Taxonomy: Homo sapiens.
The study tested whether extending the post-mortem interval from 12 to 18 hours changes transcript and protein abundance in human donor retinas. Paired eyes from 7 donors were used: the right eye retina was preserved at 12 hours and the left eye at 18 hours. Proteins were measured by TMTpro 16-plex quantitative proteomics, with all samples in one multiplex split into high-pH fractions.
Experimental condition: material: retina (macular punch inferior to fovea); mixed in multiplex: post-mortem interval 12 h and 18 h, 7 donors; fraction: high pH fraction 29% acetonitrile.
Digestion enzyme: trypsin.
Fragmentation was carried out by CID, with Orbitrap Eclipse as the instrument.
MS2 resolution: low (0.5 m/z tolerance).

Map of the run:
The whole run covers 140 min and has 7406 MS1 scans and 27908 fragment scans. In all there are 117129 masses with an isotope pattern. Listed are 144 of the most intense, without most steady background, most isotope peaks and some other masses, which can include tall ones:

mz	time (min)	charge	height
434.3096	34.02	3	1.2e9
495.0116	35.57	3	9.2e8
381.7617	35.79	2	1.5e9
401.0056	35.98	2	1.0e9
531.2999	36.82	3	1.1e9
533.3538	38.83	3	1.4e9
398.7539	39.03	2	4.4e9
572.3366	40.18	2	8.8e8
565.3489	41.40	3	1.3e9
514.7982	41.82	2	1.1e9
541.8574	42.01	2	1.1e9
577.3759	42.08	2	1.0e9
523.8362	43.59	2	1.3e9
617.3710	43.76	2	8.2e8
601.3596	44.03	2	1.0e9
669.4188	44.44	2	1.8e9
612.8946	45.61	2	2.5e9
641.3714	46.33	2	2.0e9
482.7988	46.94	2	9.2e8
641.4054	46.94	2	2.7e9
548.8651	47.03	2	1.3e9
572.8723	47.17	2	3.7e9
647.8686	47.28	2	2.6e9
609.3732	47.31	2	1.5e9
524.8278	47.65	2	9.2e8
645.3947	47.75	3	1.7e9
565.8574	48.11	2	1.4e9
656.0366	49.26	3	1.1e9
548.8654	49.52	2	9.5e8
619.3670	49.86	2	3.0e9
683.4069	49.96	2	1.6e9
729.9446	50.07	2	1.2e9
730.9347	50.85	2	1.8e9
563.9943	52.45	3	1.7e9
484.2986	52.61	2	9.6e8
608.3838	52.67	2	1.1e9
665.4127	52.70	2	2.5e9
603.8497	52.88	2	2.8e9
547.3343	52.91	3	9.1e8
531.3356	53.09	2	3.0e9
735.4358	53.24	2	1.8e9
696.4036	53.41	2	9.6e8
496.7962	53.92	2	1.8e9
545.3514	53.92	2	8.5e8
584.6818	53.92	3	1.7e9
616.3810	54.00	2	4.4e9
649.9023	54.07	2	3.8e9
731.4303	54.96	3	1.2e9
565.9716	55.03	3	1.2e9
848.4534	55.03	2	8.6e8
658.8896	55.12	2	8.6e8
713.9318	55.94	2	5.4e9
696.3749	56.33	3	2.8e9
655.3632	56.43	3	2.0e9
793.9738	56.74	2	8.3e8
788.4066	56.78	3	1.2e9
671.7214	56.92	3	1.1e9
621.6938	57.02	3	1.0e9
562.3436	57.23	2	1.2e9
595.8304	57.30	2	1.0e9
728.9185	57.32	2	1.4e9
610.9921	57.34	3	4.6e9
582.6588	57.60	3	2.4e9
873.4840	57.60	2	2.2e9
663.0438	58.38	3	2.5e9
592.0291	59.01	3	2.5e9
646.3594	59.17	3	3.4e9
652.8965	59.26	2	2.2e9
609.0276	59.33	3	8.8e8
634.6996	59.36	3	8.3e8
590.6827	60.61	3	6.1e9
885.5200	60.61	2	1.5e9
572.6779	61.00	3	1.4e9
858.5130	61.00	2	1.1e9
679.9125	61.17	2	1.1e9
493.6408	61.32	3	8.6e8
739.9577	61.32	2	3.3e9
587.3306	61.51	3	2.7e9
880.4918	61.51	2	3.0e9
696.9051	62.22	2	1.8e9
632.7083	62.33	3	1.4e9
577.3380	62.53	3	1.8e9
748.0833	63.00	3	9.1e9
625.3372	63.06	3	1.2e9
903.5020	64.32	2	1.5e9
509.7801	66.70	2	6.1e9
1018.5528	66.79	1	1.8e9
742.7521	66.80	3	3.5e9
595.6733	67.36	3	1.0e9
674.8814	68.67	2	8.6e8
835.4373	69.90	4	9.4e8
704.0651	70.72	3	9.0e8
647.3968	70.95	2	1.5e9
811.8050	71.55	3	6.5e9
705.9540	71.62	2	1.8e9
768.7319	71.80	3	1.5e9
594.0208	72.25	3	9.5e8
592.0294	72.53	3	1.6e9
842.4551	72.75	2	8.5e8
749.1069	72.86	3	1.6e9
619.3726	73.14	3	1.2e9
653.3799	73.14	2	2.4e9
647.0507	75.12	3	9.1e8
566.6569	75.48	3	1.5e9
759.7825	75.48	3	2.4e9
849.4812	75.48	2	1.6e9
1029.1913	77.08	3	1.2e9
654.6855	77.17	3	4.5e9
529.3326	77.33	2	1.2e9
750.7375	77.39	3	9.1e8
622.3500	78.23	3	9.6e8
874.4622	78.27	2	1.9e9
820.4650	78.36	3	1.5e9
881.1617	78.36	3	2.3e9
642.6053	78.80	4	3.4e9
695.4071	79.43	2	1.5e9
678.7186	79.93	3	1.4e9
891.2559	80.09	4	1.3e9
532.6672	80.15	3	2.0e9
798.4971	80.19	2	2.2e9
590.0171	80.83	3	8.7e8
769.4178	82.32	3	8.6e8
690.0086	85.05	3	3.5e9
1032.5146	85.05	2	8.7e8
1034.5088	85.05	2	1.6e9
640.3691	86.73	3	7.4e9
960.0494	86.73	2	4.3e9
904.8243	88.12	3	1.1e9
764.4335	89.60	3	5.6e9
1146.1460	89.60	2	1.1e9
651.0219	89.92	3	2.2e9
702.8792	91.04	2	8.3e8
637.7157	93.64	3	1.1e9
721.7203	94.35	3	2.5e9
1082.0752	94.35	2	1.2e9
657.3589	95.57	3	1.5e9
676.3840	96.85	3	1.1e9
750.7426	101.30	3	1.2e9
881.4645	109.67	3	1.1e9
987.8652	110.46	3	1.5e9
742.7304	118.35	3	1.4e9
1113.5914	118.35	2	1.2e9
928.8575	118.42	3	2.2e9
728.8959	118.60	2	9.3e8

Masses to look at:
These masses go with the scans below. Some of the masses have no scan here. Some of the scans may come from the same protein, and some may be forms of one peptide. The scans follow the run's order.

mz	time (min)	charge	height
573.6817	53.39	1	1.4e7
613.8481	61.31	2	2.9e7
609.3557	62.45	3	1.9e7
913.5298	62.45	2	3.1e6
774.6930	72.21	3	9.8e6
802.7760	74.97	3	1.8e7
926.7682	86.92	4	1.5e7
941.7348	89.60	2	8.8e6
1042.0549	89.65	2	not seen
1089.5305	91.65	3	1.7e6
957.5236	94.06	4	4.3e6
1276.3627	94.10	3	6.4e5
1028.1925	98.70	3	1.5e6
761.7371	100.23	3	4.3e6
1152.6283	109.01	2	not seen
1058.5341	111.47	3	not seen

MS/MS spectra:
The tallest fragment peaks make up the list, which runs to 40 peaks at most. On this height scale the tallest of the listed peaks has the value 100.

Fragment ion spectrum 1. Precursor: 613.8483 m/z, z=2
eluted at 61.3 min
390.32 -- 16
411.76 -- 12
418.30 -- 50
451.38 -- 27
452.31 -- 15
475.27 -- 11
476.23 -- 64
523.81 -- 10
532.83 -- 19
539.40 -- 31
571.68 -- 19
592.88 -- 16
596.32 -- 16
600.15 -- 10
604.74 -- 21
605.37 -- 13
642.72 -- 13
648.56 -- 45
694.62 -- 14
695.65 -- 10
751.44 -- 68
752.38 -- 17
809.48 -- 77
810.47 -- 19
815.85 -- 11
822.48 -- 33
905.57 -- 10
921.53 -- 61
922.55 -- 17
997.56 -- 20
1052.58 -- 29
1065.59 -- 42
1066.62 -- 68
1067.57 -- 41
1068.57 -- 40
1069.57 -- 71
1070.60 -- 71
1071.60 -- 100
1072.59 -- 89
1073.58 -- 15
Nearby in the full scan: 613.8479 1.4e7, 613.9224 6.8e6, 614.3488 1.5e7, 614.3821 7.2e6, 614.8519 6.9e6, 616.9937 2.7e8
Proposed sequence: [+304.2071]-IGFEAVMR [99%]
Protein: Protein transport protein Sec24B (SEC24B, O95487) (or a close relative)
Identified fragments: a1 at 390.32, b1 at 418.30, b2 at 475.27, y4 at 476.23, parent-18(2+) at 604.74, b4 at 751.44, y6 at 752.38, y7 at 809.48, y7 13C at 810.47, b5 at 822.48, b6 at 921.53, b6 13C at 922.55, b7 at 1052.58

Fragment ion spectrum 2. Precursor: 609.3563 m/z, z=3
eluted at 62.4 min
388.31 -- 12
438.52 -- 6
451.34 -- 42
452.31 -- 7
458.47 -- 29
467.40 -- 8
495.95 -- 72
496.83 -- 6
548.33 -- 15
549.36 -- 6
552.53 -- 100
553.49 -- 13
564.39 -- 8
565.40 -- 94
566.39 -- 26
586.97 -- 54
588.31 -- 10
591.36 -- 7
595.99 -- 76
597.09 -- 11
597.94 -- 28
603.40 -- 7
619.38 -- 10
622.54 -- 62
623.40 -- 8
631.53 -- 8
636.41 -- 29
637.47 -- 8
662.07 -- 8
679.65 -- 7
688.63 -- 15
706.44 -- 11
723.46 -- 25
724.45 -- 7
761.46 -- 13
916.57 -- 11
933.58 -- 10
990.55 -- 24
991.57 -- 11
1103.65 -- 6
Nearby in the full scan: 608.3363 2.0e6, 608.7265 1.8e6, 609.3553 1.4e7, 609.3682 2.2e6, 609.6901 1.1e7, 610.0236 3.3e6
Proposed sequence: [+304.2071]-IEDVTAGLSANK[+304.2071] [99%]
Protein: Pleckstrin homology domain-containing family A member 7 (PLEKHA7, Q6IQ23)
Identified fragments: y6-18(2+) at 438.52, y1 at 451.34, y1 13C at 452.31, b6-18(2+) at 458.47, b6(2+) at 467.40, b7(2+) at 495.95, y2-17 at 548.33, y2-17 13C at 549.36, b8(2+) at 552.53, y2 at 565.40, y2 13C at 566.39, b9-18(2+) at 586.97, b9(2+) at 595.99, parent-18(3+) at 603.40, y3-17 at 619.38, b10-18(2+) at 622.54, y3 at 636.41, y3 13C at 637.47, b11(2+) at 688.63, y4-17 at 706.44, y4 at 723.46, y4 13C at 724.45, b4 at 761.46, b6 at 933.58, b7 at 990.55, b7 13C at 991.57, b8 at 1103.65

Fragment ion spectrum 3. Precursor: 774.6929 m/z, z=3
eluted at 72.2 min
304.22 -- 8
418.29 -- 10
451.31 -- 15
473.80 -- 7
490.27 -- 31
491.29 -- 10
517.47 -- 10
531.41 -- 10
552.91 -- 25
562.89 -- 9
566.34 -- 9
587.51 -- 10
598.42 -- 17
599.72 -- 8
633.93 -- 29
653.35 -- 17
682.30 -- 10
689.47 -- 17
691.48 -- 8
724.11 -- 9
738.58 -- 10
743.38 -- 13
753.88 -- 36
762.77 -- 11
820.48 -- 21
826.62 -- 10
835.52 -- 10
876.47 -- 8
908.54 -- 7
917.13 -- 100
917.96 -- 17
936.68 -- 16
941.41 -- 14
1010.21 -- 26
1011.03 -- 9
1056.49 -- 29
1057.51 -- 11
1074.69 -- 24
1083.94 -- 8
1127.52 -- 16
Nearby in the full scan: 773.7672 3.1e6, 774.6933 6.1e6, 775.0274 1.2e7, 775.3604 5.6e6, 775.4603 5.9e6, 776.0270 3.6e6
Proposed sequence: [+304.2071]-LLGTMSGC[+57.0215]AADC[+57.0215]QYWER [99%]
Protein: Proteasome subunit beta type-8 (PSMB8, P28062)
Identified fragments: y2 at 304.22, b1 at 418.29, y3 at 490.27, y3 13C at 491.29, b2 at 531.41, b8(2+) at 562.89, b9(2+) at 598.42, y9(2+) at 599.72, b10(2+) at 633.93, y4 at 653.35, b4 at 689.47, b11(2+) at 691.48, b5 at 820.48, b13-18(2+) at 826.62, b13(2+) at 835.52, b14(2+) at 917.13, y6 at 941.41, b15(2+) at 1010.21, y7 at 1056.49, y7 13C at 1057.51, b16(2+) at 1074.69, y8 at 1127.52

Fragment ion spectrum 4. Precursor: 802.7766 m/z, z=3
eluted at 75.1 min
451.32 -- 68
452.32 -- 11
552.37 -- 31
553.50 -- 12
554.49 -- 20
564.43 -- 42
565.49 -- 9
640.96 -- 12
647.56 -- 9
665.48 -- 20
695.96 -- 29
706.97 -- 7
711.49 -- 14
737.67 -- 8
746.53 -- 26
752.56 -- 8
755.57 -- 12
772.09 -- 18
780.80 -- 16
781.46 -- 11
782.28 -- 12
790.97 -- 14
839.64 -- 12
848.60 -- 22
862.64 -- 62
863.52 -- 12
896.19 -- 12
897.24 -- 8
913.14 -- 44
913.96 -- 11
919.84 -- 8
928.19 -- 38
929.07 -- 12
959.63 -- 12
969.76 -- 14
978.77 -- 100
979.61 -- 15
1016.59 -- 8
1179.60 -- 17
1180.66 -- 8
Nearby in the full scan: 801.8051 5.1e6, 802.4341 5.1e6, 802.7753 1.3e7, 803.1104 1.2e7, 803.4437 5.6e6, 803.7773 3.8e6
Proposed sequence: [+304.2071]-VNQELAGYTGGDVSFIK[+304.2071] [90%]
Protein: Sorting and assembly machinery component 50 homolog (SAMM50, Q9Y512)
Identified fragments: y1 at 451.32, y1 13C at 452.32, y2 at 564.43, y2 13C at 565.49, b9(2+) at 640.96, y10(2+) at 695.96, y3 at 711.49, b12-18(2+) at 746.53, b12(2+) at 755.57, y4-17 at 781.46, b14-18(2+) at 839.64, b14(2+) at 848.60, b15-18(2+) at 913.14, b6 at 959.63, b16-18(2+) at 969.76, b16(2+) at 978.77, b7 at 1016.59, b8 at 1179.60, b8 13C at 1180.66

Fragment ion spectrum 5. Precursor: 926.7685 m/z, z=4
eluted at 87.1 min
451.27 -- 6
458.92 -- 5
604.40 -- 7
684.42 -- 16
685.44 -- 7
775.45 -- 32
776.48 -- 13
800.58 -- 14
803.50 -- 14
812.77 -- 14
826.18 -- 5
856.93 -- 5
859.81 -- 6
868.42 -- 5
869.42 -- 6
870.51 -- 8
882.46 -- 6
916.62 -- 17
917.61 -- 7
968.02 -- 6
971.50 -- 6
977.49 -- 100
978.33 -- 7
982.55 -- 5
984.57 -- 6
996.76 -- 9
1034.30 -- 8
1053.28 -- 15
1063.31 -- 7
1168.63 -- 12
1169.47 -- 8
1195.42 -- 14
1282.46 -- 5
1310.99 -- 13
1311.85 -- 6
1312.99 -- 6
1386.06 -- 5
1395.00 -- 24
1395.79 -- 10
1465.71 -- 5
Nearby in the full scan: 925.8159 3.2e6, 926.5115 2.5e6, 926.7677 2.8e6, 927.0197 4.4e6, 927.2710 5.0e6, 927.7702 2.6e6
Proposed sequence: [+304.2071]-AQIADLPAGSSGNILVELDEAQK[+304.2071]PYLVQR [90%]
Protein: TATA-binding protein-associated factor 172 (BTAF1, O14981)
Identified fragments: y7(2+) at 604.40, y6 at 775.45, y6 13C at 776.48, b14(2+) at 800.58, b5 at 803.50, b15(2+) at 856.93, y12(2+) at 882.46, b6 at 916.62, b6 13C at 917.61, y24(3+) at 968.02, b23(3+) at 977.49, y14(2+) at 996.76, y15(2+) at 1053.28, y18(2+) at 1195.42, y20(2+) at 1282.46, y21(2+) at 1310.99, y23(2+) at 1395.00

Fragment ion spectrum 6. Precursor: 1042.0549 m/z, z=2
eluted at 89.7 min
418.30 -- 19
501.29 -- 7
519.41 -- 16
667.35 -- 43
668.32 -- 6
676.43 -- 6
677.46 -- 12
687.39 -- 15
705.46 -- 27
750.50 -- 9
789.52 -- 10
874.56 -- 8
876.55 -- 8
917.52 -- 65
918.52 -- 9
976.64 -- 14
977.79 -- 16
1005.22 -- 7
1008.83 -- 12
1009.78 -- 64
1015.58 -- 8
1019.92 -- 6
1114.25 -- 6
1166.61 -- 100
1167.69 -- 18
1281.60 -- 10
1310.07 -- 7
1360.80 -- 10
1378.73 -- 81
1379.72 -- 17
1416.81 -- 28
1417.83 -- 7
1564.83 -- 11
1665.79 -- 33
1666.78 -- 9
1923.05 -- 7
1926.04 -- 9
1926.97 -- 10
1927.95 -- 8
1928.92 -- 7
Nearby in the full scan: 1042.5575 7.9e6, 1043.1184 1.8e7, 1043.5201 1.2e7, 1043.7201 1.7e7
Proposed sequence: [+304.2071]-ITWPN[+0.9840]GLTLDYVTER [90%]
Protein: Prolow-density lipoprotein receptor-related protein 1 (LRP1, Q07954)
Identified fragments: b1 at 418.30, b2-18 at 501.29, b2 at 519.41, y5 at 667.35, y5 13C at 668.32, a3 at 677.46, b3-18 at 687.39, b3 at 705.46, b5 at 917.52, b5 13C at 918.52, y10 at 1166.61, y10 13C at 1167.69, y11 at 1281.60, y12 at 1378.73, y12 13C at 1379.72, b10 at 1416.81, b10 13C at 1417.83, y13 at 1564.83, y14 at 1665.79, y14 13C at 1666.78

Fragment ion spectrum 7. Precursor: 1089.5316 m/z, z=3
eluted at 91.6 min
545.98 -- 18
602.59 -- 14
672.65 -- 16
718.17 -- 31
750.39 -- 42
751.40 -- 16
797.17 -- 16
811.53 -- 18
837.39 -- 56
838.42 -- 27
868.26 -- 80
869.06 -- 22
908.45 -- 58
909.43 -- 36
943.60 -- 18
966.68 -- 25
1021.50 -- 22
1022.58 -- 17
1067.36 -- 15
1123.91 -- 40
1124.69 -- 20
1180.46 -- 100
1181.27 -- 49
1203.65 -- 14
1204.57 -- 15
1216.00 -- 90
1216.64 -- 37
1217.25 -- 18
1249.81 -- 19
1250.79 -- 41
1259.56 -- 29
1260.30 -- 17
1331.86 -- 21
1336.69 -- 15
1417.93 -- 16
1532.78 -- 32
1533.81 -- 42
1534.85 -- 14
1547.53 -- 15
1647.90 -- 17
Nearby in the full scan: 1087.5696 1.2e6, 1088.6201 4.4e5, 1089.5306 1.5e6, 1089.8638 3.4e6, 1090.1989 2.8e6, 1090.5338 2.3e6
Proposed sequence: [+304.2071]-GHESEVFIC[+57.0215]AWNPVSDLLASGSGDSTAR [90%]
Protein: F-box-like/WD repeat-containing protein TBL1XR1 (TBL1XR1, Q9BZK7) (or a close relative)
Identified fragments: b7(2+) at 545.98, b8(2+) at 602.59, b10(2+) or y15(2+) at 718.17, y8 at 750.39, y8 13C at 751.40, y9 at 837.39, y9 13C at 838.42, b12(2+) at 868.26, y10 at 908.45, y10 13C at 909.43, b6 or y19-18(2+) at 943.60, y11 at 1021.50, y11 13C at 1022.58, b16(2+) at 1067.36, b17(2+) at 1123.91, b18(2+) at 1180.46, b8 at 1203.65, b19(2+) at 1216.00, b20(2+) at 1259.56, y14 at 1336.69, y16 at 1532.78

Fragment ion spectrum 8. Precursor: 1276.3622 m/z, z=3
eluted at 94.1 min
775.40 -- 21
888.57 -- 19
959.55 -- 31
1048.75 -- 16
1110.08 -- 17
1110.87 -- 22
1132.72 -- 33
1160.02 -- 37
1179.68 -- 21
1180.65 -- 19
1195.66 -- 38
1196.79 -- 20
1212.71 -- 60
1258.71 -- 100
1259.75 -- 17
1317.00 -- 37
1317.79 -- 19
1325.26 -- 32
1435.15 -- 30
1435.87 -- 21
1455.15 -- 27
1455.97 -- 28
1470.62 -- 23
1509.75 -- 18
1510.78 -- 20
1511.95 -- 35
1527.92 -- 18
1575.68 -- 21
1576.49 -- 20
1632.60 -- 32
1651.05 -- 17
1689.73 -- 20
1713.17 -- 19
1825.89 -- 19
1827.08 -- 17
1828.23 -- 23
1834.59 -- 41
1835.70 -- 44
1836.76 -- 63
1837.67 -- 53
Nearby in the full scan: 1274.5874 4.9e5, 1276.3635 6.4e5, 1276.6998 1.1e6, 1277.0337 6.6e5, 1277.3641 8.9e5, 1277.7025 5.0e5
Proposed sequence: [+304.2071]-VNQELAGYTGGDVSFIK[+304.2071]EDFELQLNK[+304.2071] [90%]
Protein: Sorting and assembly machinery component 50 homolog (SAMM50, Q9Y512)
Identified fragments: b4 at 775.40, b5 at 888.57, b6 at 959.55, y6 at 1048.75, y13(2+) at 1110.08, y14(2+) at 1160.02, b8 at 1179.68, b8 13C at 1180.65, y7 at 1195.66, y7 13C at 1196.79, b19(2+) at 1317.00, y20(2+) at 1435.15, b21(2+) at 1455.15, y21(2+) at 1470.62, b12 at 1509.75, b23(2+) at 1575.68, b15-17 at 1825.89, b15-17 13C at 1827.08

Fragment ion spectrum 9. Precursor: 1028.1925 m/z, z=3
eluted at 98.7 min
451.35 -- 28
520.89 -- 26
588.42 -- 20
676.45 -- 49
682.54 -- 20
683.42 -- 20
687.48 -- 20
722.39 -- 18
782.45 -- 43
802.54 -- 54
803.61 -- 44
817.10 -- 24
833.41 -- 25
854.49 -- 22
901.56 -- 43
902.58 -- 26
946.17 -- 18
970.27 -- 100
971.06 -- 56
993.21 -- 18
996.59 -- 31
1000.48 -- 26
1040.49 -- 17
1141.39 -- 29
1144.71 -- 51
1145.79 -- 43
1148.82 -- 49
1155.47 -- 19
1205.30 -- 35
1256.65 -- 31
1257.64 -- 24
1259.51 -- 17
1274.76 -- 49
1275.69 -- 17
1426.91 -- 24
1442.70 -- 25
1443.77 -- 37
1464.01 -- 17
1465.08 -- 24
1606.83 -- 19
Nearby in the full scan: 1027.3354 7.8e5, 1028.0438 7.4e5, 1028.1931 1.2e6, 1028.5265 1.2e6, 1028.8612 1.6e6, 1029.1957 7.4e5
Proposed sequence: [+304.2071]-ALVVDVQN[+0.9840]GYLYWTDWGDHSLIGR [40%]
Protein: Prolow-density lipoprotein receptor-related protein 1 (LRP1, Q07954), if the peptide is right
Identified fragments: b6(2+) at 451.35, y9(2+) at 520.89, b3 at 588.42, y6 at 682.54, b4 at 687.48, b5 at 802.54, y8 at 854.49, b6 at 901.56, b6 13C at 902.58, y16(2+) at 970.27, y9 at 1040.49, y19(2+) at 1141.39, b8 at 1144.71, b8 13C at 1145.79, y10 at 1155.47, y11 at 1256.65, y11 13C at 1257.64, y12 at 1442.70

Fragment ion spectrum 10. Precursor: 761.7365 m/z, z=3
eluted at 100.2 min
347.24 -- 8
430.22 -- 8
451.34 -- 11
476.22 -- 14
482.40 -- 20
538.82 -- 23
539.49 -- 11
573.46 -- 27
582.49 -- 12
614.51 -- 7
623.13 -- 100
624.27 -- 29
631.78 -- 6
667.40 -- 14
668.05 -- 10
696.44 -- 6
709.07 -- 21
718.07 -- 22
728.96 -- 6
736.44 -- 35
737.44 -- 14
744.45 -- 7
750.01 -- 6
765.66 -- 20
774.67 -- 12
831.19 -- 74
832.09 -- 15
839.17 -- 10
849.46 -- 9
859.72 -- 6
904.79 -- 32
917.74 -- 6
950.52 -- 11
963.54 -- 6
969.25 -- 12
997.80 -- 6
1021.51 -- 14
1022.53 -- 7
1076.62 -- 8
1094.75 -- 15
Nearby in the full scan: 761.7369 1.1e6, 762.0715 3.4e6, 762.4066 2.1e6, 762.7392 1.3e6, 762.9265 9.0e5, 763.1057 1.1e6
Proposed sequence: [+304.2071]-GFDPNQLSVATLLFEGDR [99%]
Protein: Alkyldihydroxyacetonephosphate synthase, peroxisomal (AGPS, O00116)
Identified fragments: y3 at 347.24, y4 at 476.22, b6(2+) at 482.40, b7(2+) at 538.82, b8(2+) at 582.49, y5 at 623.13, b9(2+) at 631.78, b10(2+) at 667.40, b11-18(2+) at 709.07, b11(2+) at 718.07, y6 at 736.44, y6 13C at 737.44, b12-18(2+) at 765.66, b12(2+) at 774.67, b13(2+) at 831.19, y7 at 849.46, b14(2+) at 904.79, y8 at 950.52, b6 at 963.54, b15(2+) at 969.25, b16(2+) at 997.80, y9 at 1021.51, y9 13C at 1022.53, b7 at 1076.62

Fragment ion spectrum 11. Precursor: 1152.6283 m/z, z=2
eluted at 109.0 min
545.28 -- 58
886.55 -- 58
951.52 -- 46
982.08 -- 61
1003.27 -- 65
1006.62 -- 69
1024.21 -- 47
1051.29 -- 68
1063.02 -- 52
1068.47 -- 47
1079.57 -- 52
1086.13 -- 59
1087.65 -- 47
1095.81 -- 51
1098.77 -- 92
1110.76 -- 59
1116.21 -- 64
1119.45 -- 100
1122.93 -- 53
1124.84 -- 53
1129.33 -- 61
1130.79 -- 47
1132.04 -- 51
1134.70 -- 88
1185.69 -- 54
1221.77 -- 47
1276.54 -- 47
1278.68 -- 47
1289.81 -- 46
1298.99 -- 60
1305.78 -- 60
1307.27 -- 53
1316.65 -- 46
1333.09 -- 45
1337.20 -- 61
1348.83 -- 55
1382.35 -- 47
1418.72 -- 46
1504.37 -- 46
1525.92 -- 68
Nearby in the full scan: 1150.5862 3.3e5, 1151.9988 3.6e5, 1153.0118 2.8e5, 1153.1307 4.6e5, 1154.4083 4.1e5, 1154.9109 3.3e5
Proposed sequence: [+304.2071]-DMIDNLLSPDLIDGVLTR [90%]
Protein: Glia-derived nexin (SERPINE2, P07093)
Identified fragments: y5 at 545.28, y8 at 886.55, b6 at 1006.62, y10 at 1098.77, b7 at 1119.45, y11 at 1185.69, y12 at 1298.99, b10 at 1418.72, y14 at 1525.92

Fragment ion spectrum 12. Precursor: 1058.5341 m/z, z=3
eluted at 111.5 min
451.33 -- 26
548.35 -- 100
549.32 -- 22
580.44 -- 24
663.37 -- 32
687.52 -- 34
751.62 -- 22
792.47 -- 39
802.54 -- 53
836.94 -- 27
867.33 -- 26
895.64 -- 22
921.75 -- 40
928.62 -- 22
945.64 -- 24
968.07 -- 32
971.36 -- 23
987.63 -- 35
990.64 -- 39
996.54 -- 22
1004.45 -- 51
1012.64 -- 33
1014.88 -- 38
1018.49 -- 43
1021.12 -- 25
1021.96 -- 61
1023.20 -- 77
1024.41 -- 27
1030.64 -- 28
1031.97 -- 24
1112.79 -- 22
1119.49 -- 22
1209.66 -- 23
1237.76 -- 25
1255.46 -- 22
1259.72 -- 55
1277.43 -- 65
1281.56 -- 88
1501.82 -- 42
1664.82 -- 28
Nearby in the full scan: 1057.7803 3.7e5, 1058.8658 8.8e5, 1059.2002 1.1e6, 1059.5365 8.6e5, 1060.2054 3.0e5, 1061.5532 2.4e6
Proposed sequence: [+304.2071]-AIVVDPLN[+0.9840]GWMYWTDWEEDPK[+304.2071] [85%]
Protein: Prolow-density lipoprotein receptor-related protein 1 (LRP1, Q07954)
Identified fragments: y1 at 451.33, y2 at 548.35, y2 13C at 549.32, y3 at 663.37, b4 at 687.52, b11(2+) at 751.62, y4 at 792.47, b5 at 802.54, y10(2+) at 836.94, b7 at 1012.64, b11 at 1501.82, b12 at 1664.82

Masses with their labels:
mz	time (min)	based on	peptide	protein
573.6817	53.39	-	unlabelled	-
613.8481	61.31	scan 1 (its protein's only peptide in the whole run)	[+304.2071]-IGFEAVMR	SEC24B (or a close relative) (rests on one peptide)
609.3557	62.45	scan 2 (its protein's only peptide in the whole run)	[+304.2071]-IEDVTAGLSANK[+304.2071]	PLEKHA7 (rests on one peptide)
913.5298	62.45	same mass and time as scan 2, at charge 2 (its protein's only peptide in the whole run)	[+304.2071]-IEDVTAGLSANK[+304.2071]	PLEKHA7 (rests on one peptide)
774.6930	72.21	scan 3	[+304.2071]-LLGTMSGC[+57.0215]AADC[+57.0215]QYWER	PSMB8
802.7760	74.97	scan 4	[+304.2071]-VNQELAGYTGGDVSFIK[+304.2071]	SAMM50
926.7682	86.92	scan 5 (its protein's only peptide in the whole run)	[+304.2071]-AQIADLPAGSSGNILVELDEAQK[+304.2071]PYLVQR	BTAF1 (rests on one peptide)
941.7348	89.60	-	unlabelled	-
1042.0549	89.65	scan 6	[+304.2071]-ITWPN[+0.9840]GLTLDYVTER	LRP1
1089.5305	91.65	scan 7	[+304.2071]-GHESEVFIC[+57.0215]AWNPVSDLLASGSGDSTAR	TBL1XR1 (or a close relative)
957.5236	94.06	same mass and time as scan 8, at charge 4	[+304.2071]-VNQELAGYTGGDVSFIK[+304.2071]EDFELQLNK[+304.2071]	SAMM50
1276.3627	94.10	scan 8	[+304.2071]-VNQELAGYTGGDVSFIK[+304.2071]EDFELQLNK[+304.2071]	SAMM50
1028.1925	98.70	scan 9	[+304.2071]-ALVVDVQN[+0.9840]GYLYWTDWGDHSLIGR (only a guess)	LRP1, if the peptide is right
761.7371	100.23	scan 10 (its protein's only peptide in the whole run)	[+304.2071]-GFDPNQLSVATLLFEGDR	AGPS (rests on one peptide)
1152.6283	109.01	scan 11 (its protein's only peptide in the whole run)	[+304.2071]-DMIDNLLSPDLIDGVLTR	SERPINE2 (rests on one peptide)
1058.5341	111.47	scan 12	[+304.2071]-AIVVDPLN[+0.9840]GWMYWTDWEEDPK[+304.2071]	LRP1

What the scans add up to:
- Scans 4 and 8: 2 peptides of Sorting and assembly machinery component 50 homolog (SAMM50, Q9Y512). These scans cover residues 281-306 of its 469 residues.
- Scans 6 and 12: 2 peptides of Prolow-density lipoprotein receptor-related protein 1 (LRP1, Q07954). These scans cover residues 652-672 and 3188-3202 of its 4544 residues. Scan 9 may belong here too.